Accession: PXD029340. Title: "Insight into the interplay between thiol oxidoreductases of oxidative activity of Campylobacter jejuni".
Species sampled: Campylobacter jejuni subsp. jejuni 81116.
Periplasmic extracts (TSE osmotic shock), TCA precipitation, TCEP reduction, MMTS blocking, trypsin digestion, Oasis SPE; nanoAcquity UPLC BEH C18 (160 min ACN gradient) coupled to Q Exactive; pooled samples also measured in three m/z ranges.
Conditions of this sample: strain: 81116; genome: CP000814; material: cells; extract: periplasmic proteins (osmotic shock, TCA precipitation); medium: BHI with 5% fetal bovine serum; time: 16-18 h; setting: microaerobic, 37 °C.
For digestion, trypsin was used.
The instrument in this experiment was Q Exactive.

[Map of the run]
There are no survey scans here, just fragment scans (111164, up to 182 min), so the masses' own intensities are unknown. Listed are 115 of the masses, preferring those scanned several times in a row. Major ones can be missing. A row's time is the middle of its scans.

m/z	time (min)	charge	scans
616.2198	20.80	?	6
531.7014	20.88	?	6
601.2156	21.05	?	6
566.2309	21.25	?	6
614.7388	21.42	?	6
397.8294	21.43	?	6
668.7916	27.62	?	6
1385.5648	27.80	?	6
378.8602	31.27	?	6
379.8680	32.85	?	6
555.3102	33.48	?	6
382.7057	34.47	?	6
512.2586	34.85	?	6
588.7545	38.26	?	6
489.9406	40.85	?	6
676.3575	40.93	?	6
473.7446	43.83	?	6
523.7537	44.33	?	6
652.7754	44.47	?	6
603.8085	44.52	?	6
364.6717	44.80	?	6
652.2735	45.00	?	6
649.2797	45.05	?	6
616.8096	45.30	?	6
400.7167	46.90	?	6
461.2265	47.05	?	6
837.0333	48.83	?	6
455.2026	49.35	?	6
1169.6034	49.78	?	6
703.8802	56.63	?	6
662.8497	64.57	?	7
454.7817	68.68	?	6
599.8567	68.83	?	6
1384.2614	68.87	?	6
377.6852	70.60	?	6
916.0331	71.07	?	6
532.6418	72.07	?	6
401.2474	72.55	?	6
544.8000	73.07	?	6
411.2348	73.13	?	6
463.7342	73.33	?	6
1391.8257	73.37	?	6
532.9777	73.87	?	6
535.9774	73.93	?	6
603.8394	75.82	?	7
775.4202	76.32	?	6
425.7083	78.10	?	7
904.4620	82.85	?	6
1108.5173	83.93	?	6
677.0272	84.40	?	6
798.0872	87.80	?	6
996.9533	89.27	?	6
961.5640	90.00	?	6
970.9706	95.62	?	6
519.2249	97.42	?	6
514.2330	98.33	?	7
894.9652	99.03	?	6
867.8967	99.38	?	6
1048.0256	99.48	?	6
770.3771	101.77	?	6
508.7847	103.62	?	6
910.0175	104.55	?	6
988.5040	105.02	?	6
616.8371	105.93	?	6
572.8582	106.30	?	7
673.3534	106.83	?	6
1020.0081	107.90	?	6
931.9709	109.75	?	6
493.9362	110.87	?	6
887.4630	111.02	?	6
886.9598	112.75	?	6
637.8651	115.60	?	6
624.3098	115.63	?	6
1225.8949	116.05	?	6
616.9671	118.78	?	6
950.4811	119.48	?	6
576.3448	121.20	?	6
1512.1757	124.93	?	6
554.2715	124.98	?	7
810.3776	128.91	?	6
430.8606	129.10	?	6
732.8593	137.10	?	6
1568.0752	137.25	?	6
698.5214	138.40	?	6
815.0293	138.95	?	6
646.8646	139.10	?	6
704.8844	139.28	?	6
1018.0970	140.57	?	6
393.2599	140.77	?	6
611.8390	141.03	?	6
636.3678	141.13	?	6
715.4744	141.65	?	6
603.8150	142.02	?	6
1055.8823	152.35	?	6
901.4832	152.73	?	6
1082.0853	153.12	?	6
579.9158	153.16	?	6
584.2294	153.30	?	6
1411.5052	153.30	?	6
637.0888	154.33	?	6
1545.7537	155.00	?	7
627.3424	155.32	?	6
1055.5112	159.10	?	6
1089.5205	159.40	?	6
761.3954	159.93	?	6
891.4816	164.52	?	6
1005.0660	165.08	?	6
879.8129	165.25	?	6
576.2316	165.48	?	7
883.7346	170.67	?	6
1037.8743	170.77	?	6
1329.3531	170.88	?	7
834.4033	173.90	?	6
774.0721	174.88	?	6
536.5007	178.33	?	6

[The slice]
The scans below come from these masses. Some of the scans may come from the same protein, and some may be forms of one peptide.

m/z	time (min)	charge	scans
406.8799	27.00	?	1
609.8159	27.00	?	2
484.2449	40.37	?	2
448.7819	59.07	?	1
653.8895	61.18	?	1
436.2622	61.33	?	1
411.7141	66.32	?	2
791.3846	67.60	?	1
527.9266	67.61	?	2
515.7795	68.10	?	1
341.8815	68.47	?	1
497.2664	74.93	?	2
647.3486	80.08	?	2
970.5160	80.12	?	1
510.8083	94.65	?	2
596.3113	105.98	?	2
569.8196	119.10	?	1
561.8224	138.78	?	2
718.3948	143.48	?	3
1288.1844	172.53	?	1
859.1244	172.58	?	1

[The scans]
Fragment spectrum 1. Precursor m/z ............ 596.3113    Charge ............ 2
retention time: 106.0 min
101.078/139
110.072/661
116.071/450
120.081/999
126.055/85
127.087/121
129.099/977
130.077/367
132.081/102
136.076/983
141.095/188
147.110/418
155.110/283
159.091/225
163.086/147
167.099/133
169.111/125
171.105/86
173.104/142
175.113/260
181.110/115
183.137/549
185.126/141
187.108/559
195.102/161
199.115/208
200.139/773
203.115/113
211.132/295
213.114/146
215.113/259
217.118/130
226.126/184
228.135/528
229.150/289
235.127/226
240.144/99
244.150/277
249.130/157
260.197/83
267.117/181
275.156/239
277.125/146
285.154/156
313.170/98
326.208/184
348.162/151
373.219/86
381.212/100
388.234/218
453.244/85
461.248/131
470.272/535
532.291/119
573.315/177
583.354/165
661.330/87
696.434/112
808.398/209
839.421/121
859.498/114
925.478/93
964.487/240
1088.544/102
What it could be:
1. NLGVFEAWQK: almost certain
Source protein: Glutamine--fructose-6-phosphate aminotransferase [isomerizing] (glmS, Q9PMT4)
Explained peaks:
- 120.081: immonium F
- 147.110: y1
- 159.091: immonium W
- 200.139: a2
- 228.135: b2
- 285.154: b3
- 461.248: y3
- 532.291: y4
- 661.330: y5
- 808.398: y6
- 964.487: y8

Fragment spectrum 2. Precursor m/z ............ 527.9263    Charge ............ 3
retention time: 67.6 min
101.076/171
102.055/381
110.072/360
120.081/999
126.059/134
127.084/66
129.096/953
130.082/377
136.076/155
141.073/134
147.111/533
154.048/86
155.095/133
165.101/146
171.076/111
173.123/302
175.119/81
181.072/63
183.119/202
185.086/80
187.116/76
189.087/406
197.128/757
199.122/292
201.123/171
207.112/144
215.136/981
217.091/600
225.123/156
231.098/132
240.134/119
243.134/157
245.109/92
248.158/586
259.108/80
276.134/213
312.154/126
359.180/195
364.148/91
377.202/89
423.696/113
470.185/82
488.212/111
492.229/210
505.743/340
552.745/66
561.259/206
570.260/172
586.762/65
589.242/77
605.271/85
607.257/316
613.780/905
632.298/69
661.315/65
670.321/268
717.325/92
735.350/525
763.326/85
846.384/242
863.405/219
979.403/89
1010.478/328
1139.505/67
What it could be:
1. ELLSEFQKDDETK: almost certain
Source protein: Succinate--CoA ligase [ADP-forming] subunit alpha (sucD, Q0PAY2)
Explained peaks:
- 102.055: a1
- 120.081: immonium F
- 147.111: y1
- 201.123: LS internal
- 215.136: a2
- 225.123: b2-18
- 231.098: ET internal
- 243.134: b2
- 248.158: y2
- 276.134: FQ internal
- 364.148: SEF internal
- 377.202: y3
- 423.696: y7-17^2
- 492.229: y4
- 505.743: y8^2
- 561.259: y9-18^2
- 570.260: y9^2
- 589.242: y5-18
- 605.271: y10-17^2
- 607.257: y5
- 613.780: y10^2
- 661.315: y11-18^2
- 670.321: y11^2
- 735.350: y6
- 846.384: y7-17
- 863.405: y7
- 1010.478: y8

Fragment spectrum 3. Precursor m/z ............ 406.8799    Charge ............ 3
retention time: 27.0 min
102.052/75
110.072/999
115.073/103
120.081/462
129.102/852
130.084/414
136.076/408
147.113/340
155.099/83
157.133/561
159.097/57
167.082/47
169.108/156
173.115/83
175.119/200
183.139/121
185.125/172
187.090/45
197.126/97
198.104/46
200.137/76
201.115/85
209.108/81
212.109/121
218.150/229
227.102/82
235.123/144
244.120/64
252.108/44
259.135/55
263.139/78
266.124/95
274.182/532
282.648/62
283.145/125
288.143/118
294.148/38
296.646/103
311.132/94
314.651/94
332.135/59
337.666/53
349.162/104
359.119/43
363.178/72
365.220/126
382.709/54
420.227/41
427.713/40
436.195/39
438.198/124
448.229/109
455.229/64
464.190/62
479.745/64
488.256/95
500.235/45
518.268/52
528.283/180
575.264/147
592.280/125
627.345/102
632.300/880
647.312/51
What it could be:
1. KDPNHVYFAK: almost certain
Source protein: Glutamine--fructose-6-phosphate aminotransferase [isomerizing] (glmS, Q9PMT4)
Explained peaks:
- 110.072: immonium H
- 120.081: immonium F
- 129.102: y1-18
- 136.076: immonium Y
- 147.113: y1
- 218.150: y2
- 227.102: b2-17
- 296.646: b5^2
- 337.666: b6-17^2
- 349.162: PNH internal
- 365.220: y3
- 382.709: y6^2
- 427.713: b7^2
- 438.198: b4-17
- 448.229: PNHV internal
- 455.229: b4
- 464.190: DPNH internal
- 479.745: y8-17^2
- 488.256: y8^2
- 528.283: y4
- 575.264: b5-17
- 592.280: b5
- 627.345: y5

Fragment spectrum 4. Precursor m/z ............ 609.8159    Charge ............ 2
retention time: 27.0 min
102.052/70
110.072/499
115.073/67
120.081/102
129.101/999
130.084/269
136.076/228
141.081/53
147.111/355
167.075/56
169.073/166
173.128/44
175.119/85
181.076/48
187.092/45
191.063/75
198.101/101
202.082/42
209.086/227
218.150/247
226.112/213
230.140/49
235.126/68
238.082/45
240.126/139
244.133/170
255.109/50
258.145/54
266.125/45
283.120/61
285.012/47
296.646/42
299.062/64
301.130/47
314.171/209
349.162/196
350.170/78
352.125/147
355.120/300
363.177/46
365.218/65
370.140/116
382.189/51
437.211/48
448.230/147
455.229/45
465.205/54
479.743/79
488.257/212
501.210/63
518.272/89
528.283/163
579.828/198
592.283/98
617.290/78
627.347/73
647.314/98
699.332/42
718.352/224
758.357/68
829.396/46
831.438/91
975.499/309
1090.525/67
Same neutral mass as scan 3, at another charge and at about the same time. Shared peaks include that scan's b5, b5^2, y1, y2, y3, y4, y5 and y8^2.
What it could be:
1. KDPNHVYFAK: almost certain
Source protein: Glutamine--fructose-6-phosphate aminotransferase [isomerizing] (glmS, Q9PMT4)
Explained peaks:
- 110.072: immonium H
- 120.081: immonium F
- 129.101: y1-18
- 130.084: y1-17
- 136.076: immonium Y
- 147.111: y1
- 218.150: y2
- 244.133: b2
- 296.646: b5^2
- 349.162: PNH internal
- 365.218: y3
- 437.211: b4-18
- 448.230: PNHV internal
- 455.229: b4
- 479.743: y8-17^2
- 488.257: y8^2
- 528.283: y4
- 592.283: b5
- 627.347: y5
- 758.357: PNHVYF internal
- 975.499: y8
- 1090.525: y9
Looks chimeric with: EGGGSLAEYHAK [z=2] - y4 518.272, y5 647.314, y6 718.352, y7 831.438

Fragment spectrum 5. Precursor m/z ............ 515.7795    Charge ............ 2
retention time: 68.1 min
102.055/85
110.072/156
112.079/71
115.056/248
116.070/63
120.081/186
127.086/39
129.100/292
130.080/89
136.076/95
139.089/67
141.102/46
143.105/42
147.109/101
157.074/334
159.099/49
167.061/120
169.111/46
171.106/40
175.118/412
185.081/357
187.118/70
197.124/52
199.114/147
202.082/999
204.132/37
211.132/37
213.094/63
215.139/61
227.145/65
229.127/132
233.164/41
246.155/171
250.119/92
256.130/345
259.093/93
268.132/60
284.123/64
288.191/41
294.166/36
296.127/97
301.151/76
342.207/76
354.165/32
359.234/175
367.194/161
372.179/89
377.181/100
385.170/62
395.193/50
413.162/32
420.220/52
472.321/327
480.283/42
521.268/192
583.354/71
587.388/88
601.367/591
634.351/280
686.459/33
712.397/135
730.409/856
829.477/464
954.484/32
What it could be:
1. SNVEELIAR: almost certain
Source protein: Glutamine--fructose-6-phosphate aminotransferase [isomerizing] (glmS, Q9PMT4)
Explained peaks:
- 102.055: immonium E
- 175.118: y1
- 202.082: b2
- 229.127: y2-17
- 246.155: y2
- 259.093: EE internal
- 284.123: b3-17
- 301.151: b3
- 413.162: b4-17
- 472.321: y4
- 583.354: y5-18
- 601.367: y5
- 712.397: y6-18
- 730.409: y6
- 829.477: y7

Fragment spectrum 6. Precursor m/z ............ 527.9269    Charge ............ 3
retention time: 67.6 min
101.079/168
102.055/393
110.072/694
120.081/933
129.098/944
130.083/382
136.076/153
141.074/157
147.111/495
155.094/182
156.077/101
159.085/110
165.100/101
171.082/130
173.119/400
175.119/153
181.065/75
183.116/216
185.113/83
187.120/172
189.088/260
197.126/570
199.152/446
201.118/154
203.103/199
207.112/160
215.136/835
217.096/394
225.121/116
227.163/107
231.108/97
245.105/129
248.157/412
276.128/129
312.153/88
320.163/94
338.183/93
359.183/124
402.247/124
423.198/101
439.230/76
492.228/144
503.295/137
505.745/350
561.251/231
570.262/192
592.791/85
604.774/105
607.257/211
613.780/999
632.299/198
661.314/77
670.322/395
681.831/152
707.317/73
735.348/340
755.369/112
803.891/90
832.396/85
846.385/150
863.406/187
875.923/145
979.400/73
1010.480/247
The same precursor as scan 2 and at about the same time. Shared peaks include scan 2's y5, y6, y7, y8, y8^2, y9^2, y10^2 and y11^2.
What it could be:
1. ELLSEFQKDDETK: almost certain
Source protein: Succinate--CoA ligase [ADP-forming] subunit alpha (sucD, Q0PAY2)
Explained peaks:
- 102.055: a1
- 120.081: immonium F
- 147.111: y1
- 215.136: a2
- 225.121: b2-18
- 248.157: y2
- 423.198: y7-18^2
- 492.228: y4
- 505.745: y8^2
- 561.251: y9-18^2
- 570.262: y9^2
- 604.774: y10-18^2
- 607.257: y5
- 613.780: y10^2
- 661.314: y11-18^2
- 670.322: y11^2
- 735.348: y6
- 846.385: y7-17
- 863.406: y7
- 1010.480: y8

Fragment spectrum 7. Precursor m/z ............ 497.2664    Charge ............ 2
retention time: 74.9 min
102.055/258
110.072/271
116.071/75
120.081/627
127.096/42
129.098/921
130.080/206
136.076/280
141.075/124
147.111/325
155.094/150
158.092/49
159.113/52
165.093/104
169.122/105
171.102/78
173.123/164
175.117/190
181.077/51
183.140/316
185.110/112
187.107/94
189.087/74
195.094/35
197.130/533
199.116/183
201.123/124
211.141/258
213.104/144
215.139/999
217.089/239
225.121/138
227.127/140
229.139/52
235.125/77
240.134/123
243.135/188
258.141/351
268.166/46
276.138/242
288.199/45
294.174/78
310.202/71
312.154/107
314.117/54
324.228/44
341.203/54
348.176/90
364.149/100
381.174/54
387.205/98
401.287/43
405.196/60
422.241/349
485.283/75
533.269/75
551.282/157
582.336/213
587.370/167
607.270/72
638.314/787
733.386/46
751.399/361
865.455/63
Compared with scan 2, this peptide measures about 588.24 Da lighter. Recurring here: scan 2's b2 and y1. Shifted by that mass: scan 2's y8 to 422.241 (y3 here).
What it could be:
1. ELLSEFQK: highly likely
Source protein: Succinate--CoA ligase [ADP-forming] subunit alpha (sucD, Q0PAY2)
Explained peaks:
- 102.055: a1
- 120.081: immonium F
- 147.111: y1
- 215.139: a2
- 225.121: b2-18
- 243.135: b2
- 258.141: y2-17
- 364.149: SEF internal
- 422.241: y3
- 533.269: y4-18
- 551.282: y4
- 638.314: y5
- 733.386: y6-18
- 751.399: y6

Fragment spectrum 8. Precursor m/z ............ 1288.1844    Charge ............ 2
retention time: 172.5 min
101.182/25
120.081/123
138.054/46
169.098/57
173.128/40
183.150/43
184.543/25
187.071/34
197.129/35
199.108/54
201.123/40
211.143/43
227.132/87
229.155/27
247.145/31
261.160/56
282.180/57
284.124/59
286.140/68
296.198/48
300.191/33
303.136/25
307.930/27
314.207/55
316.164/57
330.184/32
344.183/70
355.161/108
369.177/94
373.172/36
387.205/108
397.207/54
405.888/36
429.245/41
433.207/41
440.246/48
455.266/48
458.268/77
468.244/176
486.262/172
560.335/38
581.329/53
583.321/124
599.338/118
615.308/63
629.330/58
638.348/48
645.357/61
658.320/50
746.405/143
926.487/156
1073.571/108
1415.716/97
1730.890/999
What it could be:
1. ADVSLIFVPAFAVGDSVIEAADAGIK: highly likely
Source protein: Succinate--CoA ligase [ADP-forming] subunit alpha (sucD, Q0PAY2)
Explained peaks:
- 120.081: immonium F
- 169.098: PA internal
- 173.128: SL-28 internal
- 187.071: b2
- 197.129: VP internal
- 201.123: SL internal
- 247.145: FV internal
- 261.160: IF internal
- 286.140: b3
- 296.198: SLI-18 internal
- 300.191: y3-17
- 314.207: SLI internal
- 316.164: PAF internal
- 355.161: b4-18
- 373.172: b4
- 468.244: b5-18
- 486.262: b5
- 581.329: b6-18
- 599.338: b6
- 645.357: y7
- 746.405: b7
- 1073.571: y11
- 1415.716: y15
- 1730.890: y18

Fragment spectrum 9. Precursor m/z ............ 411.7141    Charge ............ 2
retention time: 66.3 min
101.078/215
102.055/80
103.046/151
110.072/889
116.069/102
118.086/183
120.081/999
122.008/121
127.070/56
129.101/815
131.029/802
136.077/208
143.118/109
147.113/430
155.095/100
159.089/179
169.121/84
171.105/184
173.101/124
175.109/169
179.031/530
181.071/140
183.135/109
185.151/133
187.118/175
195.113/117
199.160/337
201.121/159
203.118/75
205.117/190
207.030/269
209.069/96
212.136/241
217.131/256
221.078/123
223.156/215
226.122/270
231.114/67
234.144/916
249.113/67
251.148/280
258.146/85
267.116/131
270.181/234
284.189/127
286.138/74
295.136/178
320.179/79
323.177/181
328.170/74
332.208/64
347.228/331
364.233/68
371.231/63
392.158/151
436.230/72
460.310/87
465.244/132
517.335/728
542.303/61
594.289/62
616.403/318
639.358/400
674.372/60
What it could be:
1. GC(+45.99)VGLISK: almost certain
Source protein: Succinate--CoA ligase [ADP-forming] subunit alpha (sucD, Q0PAY2)
Explained peaks:
- 129.101: y1-18
- 147.113: y1
- 179.031: a2
- 207.030: b2
- 234.144: y2
- 270.181: VGL internal
- 347.228: y3
- 371.231: GLIS internal
- 460.310: y4
- 517.335: y5
- 616.403: y6

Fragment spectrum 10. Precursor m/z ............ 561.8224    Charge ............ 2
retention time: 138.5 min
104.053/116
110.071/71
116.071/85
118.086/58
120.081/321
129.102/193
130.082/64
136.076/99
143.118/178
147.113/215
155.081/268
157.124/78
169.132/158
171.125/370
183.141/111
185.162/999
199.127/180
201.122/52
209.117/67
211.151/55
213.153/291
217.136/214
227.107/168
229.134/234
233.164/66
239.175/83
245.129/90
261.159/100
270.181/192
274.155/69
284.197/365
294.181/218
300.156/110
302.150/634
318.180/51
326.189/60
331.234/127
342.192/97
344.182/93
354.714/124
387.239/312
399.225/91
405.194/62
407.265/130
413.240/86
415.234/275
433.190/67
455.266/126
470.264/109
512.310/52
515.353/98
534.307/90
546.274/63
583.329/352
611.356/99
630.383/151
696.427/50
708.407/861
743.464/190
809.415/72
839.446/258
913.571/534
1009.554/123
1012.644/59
What it could be:
1. LGIMPGFIFK: almost certain
Source protein: Succinate--CoA ligase [ADP-forming] subunit alpha (sucD, Q0PAY2)
Explained peaks:
- 104.053: immonium M
- 120.081: immonium F
- 129.102: y1-18
- 143.118: a2
- 147.113: y1
- 284.197: b3
- 294.181: y2
- 302.150: PGF internal
- 318.180: GFI internal
- 387.239: a4
- 407.265: y3
- 415.234: b4
- 433.190: MPGF internal
- 611.356: y5
- 708.407: y6
- 839.446: y7
- 1009.554: y9

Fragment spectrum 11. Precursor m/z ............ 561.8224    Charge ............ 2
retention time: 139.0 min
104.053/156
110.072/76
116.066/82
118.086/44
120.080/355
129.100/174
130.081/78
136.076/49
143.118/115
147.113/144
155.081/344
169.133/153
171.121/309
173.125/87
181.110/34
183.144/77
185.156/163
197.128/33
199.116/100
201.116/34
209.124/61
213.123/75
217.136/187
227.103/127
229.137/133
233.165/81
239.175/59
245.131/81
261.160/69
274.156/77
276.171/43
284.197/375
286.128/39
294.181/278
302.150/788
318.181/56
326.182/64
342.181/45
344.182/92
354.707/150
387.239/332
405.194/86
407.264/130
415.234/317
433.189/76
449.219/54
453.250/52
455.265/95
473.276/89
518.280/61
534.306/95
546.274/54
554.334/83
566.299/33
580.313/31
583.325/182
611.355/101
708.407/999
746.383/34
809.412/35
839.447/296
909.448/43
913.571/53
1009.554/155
Same precursor as scan 10. Shared peaks include scan 10's b4, y1, y2, y3, y5, y6, y7 and y9.
What it could be:
1. LGIMPGFIFK: almost certain
Source protein: Succinate--CoA ligase [ADP-forming] subunit alpha (sucD, Q0PAY2)
Explained peaks:
- 104.053: immonium M
- 120.080: immonium F
- 143.118: a2
- 147.113: y1
- 155.081: PG internal
- 217.136: IM-28 internal
- 233.165: FI-28 internal
- 245.131: IM internal
- 261.160: FI internal
- 276.171: y2-18
- 284.197: b3
- 294.181: y2
- 302.150: PGF internal
- 318.181: GFI internal
- 354.707: y6^2
- 387.239: a4
- 407.264: y3
- 415.234: b4
- 433.189: MPGF internal
- 554.334: y4
- 611.355: y5
- 708.407: y6
- 839.447: y7
- 1009.554: y9

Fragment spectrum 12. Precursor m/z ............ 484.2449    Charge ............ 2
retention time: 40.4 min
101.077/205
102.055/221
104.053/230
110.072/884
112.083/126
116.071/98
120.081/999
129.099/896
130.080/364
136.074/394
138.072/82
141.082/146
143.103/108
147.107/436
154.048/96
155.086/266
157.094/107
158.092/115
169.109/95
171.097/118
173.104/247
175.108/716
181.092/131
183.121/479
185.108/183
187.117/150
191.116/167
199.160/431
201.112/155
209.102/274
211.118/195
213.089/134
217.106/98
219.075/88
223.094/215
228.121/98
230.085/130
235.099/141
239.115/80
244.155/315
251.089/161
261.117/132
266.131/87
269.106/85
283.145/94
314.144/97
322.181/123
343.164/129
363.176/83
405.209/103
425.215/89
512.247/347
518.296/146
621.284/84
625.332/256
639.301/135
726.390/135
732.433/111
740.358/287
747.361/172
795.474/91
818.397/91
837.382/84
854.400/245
What it could be:
1. LNDLSYSR: highly likely
Source protein: Large ribosomal subunit protein bL20 (rplT, A8FK34)
Explained peaks:
- 136.074: immonium Y
- 158.092: y1-17
- 343.164: b3
- 425.215: y3
- 512.247: y4
- 625.332: y5
- 740.358: y6
- 837.382: y7-17
- 854.400: y7

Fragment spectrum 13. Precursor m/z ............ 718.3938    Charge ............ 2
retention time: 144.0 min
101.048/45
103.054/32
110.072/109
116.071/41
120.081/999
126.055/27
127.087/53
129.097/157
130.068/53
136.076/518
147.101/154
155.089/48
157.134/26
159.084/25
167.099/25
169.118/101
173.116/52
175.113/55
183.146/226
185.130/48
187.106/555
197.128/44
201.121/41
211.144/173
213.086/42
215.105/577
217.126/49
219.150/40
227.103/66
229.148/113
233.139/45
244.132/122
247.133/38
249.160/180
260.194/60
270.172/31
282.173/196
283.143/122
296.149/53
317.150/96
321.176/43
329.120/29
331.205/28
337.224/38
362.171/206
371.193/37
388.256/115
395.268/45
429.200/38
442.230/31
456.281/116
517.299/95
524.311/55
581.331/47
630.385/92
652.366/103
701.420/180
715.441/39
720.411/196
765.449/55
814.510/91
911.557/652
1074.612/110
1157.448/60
What it could be:
1. DVFYPLALEGALK: almost certain
Source protein: Glutamine--fructose-6-phosphate aminotransferase [isomerizing] (glmS, Q9PMT4)
Explained peaks:
- 120.081: immonium F
- 136.076: immonium Y
- 157.134: LA-28 internal
- 185.130: LA internal
- 187.106: a2
- 211.144: PL internal
- 215.105: b2
- 260.194: y2
- 362.171: b3
- 371.193: ALEG internal
- 388.256: y4
- 395.268: PLAL internal
- 456.281: y9^2
- 517.299: y5
- 524.311: PLALE internal
- 581.331: PLALEG internal
- 630.385: y6
- 652.366: y12-17^2
- 701.420: y7
- 814.510: y8
- 911.557: y9
- 1074.612: y10

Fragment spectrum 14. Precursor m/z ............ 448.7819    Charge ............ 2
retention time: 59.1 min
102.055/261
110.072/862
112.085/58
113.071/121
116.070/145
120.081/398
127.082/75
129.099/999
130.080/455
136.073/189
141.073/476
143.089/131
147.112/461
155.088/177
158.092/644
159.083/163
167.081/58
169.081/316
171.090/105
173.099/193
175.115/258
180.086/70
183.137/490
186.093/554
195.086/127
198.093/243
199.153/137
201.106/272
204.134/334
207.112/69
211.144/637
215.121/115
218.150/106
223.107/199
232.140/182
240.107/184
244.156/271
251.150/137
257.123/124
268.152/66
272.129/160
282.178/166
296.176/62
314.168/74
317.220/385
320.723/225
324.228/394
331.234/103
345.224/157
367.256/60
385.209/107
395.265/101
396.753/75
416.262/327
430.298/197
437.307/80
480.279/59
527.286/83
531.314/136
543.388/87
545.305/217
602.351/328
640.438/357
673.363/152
What it could be:
1. NAAPLIIGK: almost certain
Source protein: Glutamine--fructose-6-phosphate aminotransferase [isomerizing] (glmS, Q9PMT4)
Explained peaks:
- 147.112: y1
- 158.092: a2
- 204.134: y2
- 257.123: b3
- 317.220: y3
- 320.723: y6^2
- 430.298: y4
- 543.388: y5
- 640.438: y6

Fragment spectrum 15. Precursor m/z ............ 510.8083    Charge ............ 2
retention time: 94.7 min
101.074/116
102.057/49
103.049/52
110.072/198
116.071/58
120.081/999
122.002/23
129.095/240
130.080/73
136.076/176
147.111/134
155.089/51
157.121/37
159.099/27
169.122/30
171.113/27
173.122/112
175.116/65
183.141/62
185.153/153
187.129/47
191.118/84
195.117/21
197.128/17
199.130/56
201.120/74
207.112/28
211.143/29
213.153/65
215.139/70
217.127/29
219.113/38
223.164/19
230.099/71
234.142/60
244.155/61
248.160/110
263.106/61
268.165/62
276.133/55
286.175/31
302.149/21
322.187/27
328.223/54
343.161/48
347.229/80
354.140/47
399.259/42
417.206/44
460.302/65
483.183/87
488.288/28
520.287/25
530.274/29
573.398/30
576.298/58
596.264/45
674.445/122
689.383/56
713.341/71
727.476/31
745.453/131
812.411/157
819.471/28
What it could be:
1. GAFATLLVTK: more likely than not
Source protein: Glutamine--fructose-6-phosphate aminotransferase [isomerizing] (glmS, Q9PMT4), if the peptide is right
Explained peaks:
- 120.081: immonium F
- 147.111: y1
- 248.160: y2
- 268.165: ATL-18 internal
- 276.133: b3
- 286.175: ATL internal
- 328.223: TLL internal
- 347.229: y3
- 399.259: ATLL internal
- 573.398: y5
- 674.445: y6
- 727.476: y7-18

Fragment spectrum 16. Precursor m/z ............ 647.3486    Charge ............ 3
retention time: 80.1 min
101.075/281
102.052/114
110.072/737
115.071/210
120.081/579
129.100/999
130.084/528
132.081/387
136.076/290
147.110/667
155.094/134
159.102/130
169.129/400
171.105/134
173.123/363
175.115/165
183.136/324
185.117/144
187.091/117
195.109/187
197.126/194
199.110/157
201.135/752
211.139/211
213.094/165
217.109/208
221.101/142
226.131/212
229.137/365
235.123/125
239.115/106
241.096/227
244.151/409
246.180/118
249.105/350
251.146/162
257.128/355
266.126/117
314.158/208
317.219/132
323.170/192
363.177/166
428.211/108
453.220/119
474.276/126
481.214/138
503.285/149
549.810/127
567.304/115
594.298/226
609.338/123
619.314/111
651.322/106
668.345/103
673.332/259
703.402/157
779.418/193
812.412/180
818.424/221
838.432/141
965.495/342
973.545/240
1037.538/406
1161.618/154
What it could be:
1. GGQTHLGKPVFDTVADAVK: almost certain
Source protein: Succinate--CoA ligase [ADP-forming] subunit alpha (sucD, Q0PAY2)
Explained peaks:
- 110.072: immonium H
- 120.081: immonium F
- 130.084: y1-17
- 147.110: y1
- 246.180: y2
- 317.219: y3
- 453.220: a5
- 481.214: b5
- 503.285: y5
- 594.298: b6
- 619.314: b12^2
- 651.322: b7
- 703.402: y7
- 779.418: b8
- 812.412: b16^2
- 818.424: y8
- 965.495: y9
- 1161.618: y11

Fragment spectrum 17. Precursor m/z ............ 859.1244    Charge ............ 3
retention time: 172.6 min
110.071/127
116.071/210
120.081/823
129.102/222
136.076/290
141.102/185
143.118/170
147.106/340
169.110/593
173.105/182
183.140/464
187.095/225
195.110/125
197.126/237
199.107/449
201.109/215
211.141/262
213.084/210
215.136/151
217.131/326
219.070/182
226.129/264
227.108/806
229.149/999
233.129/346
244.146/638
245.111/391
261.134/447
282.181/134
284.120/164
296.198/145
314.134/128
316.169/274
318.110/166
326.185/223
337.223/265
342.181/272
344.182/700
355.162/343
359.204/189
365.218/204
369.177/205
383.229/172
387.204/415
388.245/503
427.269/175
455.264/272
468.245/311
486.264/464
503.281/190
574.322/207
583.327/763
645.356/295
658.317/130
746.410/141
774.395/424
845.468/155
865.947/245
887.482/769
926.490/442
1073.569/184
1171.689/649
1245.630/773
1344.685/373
The same neutral mass as scan 8, in a different charge state and at about the same time. The peaks in common include that scan's b5, b7, y7 and y11.
What it could be:
1. ADVSLIFVPAFAVGDSVIEAADAGIK: highly likely
Source protein: Succinate--CoA ligase [ADP-forming] subunit alpha (sucD, Q0PAY2)
Explained peaks:
- 120.081: immonium F
- 129.102: y1-18
- 355.162: b4-18
- 387.204: PAFA internal
- 468.245: b5-18
- 486.264: b5
- 503.281: y5
- 574.322: y6
- 645.356: y7
- 746.410: b7
- 774.395: y8
- 845.468: b8
- 865.947: y18^2
- 887.482: y9
- 1073.569: y11
- 1245.630: y13
- 1344.685: y14

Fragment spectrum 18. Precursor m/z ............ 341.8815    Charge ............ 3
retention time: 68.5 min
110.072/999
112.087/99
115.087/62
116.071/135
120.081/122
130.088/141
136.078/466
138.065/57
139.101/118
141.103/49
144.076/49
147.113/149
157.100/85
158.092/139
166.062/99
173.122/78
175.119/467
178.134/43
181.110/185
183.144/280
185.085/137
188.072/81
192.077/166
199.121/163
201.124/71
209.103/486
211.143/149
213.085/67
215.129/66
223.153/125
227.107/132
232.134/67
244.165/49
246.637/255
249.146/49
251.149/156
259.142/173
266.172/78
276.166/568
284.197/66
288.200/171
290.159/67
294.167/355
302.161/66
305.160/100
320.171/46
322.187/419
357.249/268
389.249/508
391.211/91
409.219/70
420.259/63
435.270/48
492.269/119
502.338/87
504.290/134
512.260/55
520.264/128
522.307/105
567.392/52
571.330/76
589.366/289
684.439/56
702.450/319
What it could be:
1. LAHLSLLTR: almost certain
Source protein: Glutamine--fructose-6-phosphate aminotransferase [isomerizing] (glmS, Q9PMT4)
Explained peaks:
- 110.072: immonium H
- 112.087: immonium R-17
- 158.092: y1-17
- 175.119: y1
- 181.110: AH-28 internal
- 201.124: LS internal
- 209.103: AH internal
- 223.153: HL-28 internal
- 251.149: HL internal
- 259.142: y2-17
- 276.166: y2
- 322.187: b3
- 389.249: y3
- 409.219: AHLS internal
- 420.259: y7^2
- 435.270: b4
- 502.338: y4
- 504.290: b5-18
- 522.307: b5
- 589.366: y5
- 684.439: y6-18
- 702.450: y6

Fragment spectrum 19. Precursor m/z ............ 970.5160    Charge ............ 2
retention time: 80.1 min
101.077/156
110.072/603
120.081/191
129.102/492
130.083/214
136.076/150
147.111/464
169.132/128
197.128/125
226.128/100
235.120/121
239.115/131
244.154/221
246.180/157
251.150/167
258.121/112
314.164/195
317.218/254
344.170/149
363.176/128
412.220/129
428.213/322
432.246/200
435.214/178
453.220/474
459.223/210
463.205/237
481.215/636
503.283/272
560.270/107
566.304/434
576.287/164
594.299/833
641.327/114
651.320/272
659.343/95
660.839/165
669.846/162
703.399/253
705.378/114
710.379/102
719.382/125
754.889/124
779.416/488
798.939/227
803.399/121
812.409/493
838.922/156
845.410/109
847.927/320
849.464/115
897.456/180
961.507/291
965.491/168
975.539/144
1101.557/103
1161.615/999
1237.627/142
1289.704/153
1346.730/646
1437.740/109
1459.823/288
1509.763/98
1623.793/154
The same neutral mass as scan 16, at another charge and at about the same time. The peaks in common include that scan's b16^2, y1, y2, y3, y5, y7, y9 and y11.
What it could be:
1. GGQTHLGKPVFDTVADAVK: almost certain
Source protein: Succinate--CoA ligase [ADP-forming] subunit alpha (sucD, Q0PAY2)
Explained peaks:
- 110.072: immonium H
- 120.081: immonium F
- 129.102: y1-18
- 147.111: y1
- 169.132: PV-28 internal
- 197.128: PV internal
- 239.115: TH internal
- 246.180: y2
- 251.150: HL internal
- 317.218: y3
- 432.246: y4
- 453.220: a5
- 459.223: PVFD internal
- 463.205: b5-18
- 481.215: b5
- 503.283: y5
- 560.270: PVFDT internal
- 566.304: a6
- 576.287: b6-18
- 594.299: b6
- 651.320: b7
- 659.343: PVFDTV internal
- 660.839: b13-18^2
- 669.846: b13^2
- 703.399: y7
- 710.379: b14-18^2
- 719.382: b14^2
- 754.889: b15^2
- 779.416: b8
- 798.939: y15^2
- 803.399: b16-18^2
- 812.409: b16^2
- 838.922: b17-18^2
- 847.927: b17^2
- 849.464: y16^2
- 897.456: b18^2
- 961.507: precursor-18^2
- 965.491: y9
- 975.539: b10
- 1161.615: y11
- 1237.627: b12
- 1289.704: y12
- 1346.730: y13
- 1437.740: b14
- 1459.823: y14
- 1623.793: b16

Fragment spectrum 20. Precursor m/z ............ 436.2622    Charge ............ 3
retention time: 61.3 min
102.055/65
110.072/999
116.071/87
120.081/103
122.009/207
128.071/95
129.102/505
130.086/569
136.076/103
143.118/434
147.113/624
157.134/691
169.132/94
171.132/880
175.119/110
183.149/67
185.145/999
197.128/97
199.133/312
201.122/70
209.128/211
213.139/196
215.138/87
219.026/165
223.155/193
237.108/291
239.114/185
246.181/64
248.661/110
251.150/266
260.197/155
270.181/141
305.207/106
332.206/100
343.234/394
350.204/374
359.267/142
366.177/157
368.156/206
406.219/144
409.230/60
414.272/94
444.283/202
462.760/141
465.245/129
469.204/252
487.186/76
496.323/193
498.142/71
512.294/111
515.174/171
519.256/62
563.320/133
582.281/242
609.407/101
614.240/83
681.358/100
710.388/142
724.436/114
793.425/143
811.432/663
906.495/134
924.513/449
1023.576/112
What it could be:
1. LAVVITEHTPVK: almost certain
Source protein: Succinate--CoA ligase [ADP-forming] subunit alpha (sucD, Q0PAY2)
Explained peaks:
- 102.055: immonium E
- 110.072: immonium H
- 129.102: y1-18
- 130.086: y1-17
- 147.113: y1
- 157.134: a2
- 246.181: y2
- 270.181: AVV internal
- 343.234: y3
- 368.156: TEH internal
- 406.219: y7^2
- 444.283: y4
- 462.760: y8^2
- 469.204: TEHT internal
- 512.294: y9^2
- 710.388: y6
- 793.425: y7-18
- 811.432: y7
- 906.495: y8-18
- 924.513: y8
- 1023.576: y9

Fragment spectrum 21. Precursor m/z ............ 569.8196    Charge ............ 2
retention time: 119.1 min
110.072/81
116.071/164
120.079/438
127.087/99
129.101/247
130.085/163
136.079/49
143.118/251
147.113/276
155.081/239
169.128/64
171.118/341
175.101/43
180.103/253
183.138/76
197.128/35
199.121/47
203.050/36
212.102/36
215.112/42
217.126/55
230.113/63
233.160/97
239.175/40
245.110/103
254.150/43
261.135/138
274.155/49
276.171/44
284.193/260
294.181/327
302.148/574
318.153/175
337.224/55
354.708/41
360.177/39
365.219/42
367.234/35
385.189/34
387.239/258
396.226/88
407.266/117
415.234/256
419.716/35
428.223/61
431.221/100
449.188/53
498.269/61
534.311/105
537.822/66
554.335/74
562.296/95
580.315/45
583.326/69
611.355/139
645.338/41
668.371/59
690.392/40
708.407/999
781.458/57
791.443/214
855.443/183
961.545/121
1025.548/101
Compared with scan 10, this peptide measures about 15.99 Da heavier. The peaks in common include that scan's b3, y1, y2, y3, y5 and y6. Shifted by that mass: that scan's y7 to 855.443, y9 to 1025.548.
What it could be:
1. LGIM(+15.99)PGFIFK: almost certain
Source protein: Succinate--CoA ligase [ADP-forming] subunit alpha (sucD, Q0PAY2)
Explained peaks:
- 120.079: immonium F
- 127.087: PG-28 internal
- 129.101: y1-18
- 130.085: y1-17
- 143.118: a2
- 147.113: y1
- 155.081: PG internal
- 276.171: y2-18
- 284.193: b3
- 294.181: y2
- 302.148: PGF internal
- 354.708: y6^2
- 367.234: b4-64
- 396.226: y7-64^2
- 407.266: y3
- 415.234: PGFI internal
- 419.716: y7-17^2
- 428.223: y7^2
- 449.188: M(+15.99)PGF internal
- 537.822: precursor-64^2
- 554.335: y4
- 611.355: y5
- 668.371: b7-64
- 708.407: y6
- 781.458: b8-64
- 791.443: y7-64
- 855.443: y7
- 961.545: y9-64
- 1025.548: y9

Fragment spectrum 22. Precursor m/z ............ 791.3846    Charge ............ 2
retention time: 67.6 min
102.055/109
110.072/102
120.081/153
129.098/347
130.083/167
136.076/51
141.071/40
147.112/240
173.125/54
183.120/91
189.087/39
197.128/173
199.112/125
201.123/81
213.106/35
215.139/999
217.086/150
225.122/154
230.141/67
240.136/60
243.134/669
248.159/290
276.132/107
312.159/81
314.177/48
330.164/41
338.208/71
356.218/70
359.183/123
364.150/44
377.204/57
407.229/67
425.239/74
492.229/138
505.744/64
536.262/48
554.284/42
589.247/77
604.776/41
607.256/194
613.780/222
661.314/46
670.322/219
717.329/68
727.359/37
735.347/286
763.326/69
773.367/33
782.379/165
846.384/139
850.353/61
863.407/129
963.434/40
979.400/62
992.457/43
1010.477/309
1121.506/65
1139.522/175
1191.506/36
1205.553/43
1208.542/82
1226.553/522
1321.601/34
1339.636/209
Same neutral mass as scan 2, in a different charge state and at about the same time. The peaks in common include scan 2's y4, y5, y6, y7, y8, y8^2, y10^2 and y11^2.
What it could be:
1. ELLSEFQKDDETK: almost certain
Source protein: Succinate--CoA ligase [ADP-forming] subunit alpha (sucD, Q0PAY2)
Explained peaks:
- 102.055: a1
- 120.081: immonium F
- 147.112: y1
- 201.123: LS internal
- 215.139: a2
- 225.122: b2-18
- 243.134: b2
- 248.159: y2
- 276.132: FQ internal
- 330.164: LSE internal
- 338.208: b3-18
- 356.218: b3
- 364.150: SEF internal
- 377.204: y3
- 425.239: b4-18
- 492.229: y4
- 505.744: y8^2
- 554.284: b5-18
- 589.247: y5-18
- 604.776: y10-18^2
- 607.256: y5
- 613.780: y10^2
- 661.314: y11-18^2
- 670.322: y11^2
- 735.347: y6
- 782.379: precursor-18^2
- 846.384: y7-17
- 863.407: y7
- 1010.477: y8
- 1121.506: y9-18
- 1139.522: y9
- 1208.542: y10-18
- 1226.553: y10
- 1339.636: y11

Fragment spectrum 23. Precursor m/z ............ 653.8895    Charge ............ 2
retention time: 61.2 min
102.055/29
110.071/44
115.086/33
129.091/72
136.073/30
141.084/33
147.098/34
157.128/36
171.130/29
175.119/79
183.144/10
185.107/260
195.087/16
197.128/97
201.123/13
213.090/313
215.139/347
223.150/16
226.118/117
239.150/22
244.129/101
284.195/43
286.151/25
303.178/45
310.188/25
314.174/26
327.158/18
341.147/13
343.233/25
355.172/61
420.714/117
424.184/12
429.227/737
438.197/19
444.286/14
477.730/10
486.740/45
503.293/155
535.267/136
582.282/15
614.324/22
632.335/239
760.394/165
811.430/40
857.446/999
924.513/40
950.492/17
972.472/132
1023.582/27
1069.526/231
The same neutral mass as scan 20, at another charge and at about the same time. The peaks in common include that scan's y3, y4, y7, y8 and y9.
What it could be:
1. LAVVITEHTPVK: highly likely
Source protein: Succinate--CoA ligase [ADP-forming] subunit alpha (sucD, Q0PAY2)
Explained peaks:
- 102.055: immonium E
- 110.071: immonium H
- 284.195: b3
- 343.233: y3
- 444.286: y4
- 503.293: y9-18^2
- 811.430: y7
- 924.513: y8
- 1023.582: y9

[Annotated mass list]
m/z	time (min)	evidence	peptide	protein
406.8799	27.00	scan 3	KDPNHVYFAK	glmS
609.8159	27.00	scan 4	KDPNHVYFAK	glmS
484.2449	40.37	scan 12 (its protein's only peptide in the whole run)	LNDLSYSR	rplT (rests on one peptide)
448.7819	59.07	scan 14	NAAPLIIGK	glmS
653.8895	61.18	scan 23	LAVVITEHTPVK	sucD
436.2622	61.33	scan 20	LAVVITEHTPVK	sucD
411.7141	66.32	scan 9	GC(+45.99)VGLISK	sucD
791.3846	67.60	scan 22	ELLSEFQKDDETK	sucD
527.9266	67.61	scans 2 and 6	ELLSEFQKDDETK	sucD
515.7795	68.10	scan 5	SNVEELIAR	glmS
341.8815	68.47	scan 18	LAHLSLLTR	glmS
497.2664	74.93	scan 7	ELLSEFQK	sucD
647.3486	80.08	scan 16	GGQTHLGKPVFDTVADAVK	sucD
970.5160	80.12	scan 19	GGQTHLGKPVFDTVADAVK	sucD
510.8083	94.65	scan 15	GAFATLLVTK (uncertain)	glmS, if the peptide is right
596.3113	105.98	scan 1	NLGVFEAWQK	glmS
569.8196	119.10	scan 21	LGIM(+15.99)PGFIFK	sucD
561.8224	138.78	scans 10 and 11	LGIMPGFIFK	sucD
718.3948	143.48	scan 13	DVFYPLALEGALK	glmS
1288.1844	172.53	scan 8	ADVSLIFVPAFAVGDSVIEAADAGIK	sucD
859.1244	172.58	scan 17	ADVSLIFVPAFAVGDSVIEAADAGIK	sucD

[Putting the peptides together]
- Scans 1, 3, 4, 5, 13, 14 and 18: 6 peptides of Glutamine--fructose-6-phosphate aminotransferase [isomerizing] (glmS, Q9PMT4). These scans cover residues 138-147, 164-182, 380-388, 466-478 and 524-532 of its 598 residues. Scan 15 may belong here too.
- Scans 2, 6, 7, 8, 9, 10, 11, 16, 17, 19, 20, 21, 22 and 23: 7 peptides of Succinate--CoA ligase [ADP-forming] subunit alpha (sucD, Q0PAY2). These scans cover residues 44-62, 66-103, 135-144, 146-153 and 190-202 of its 289 residues.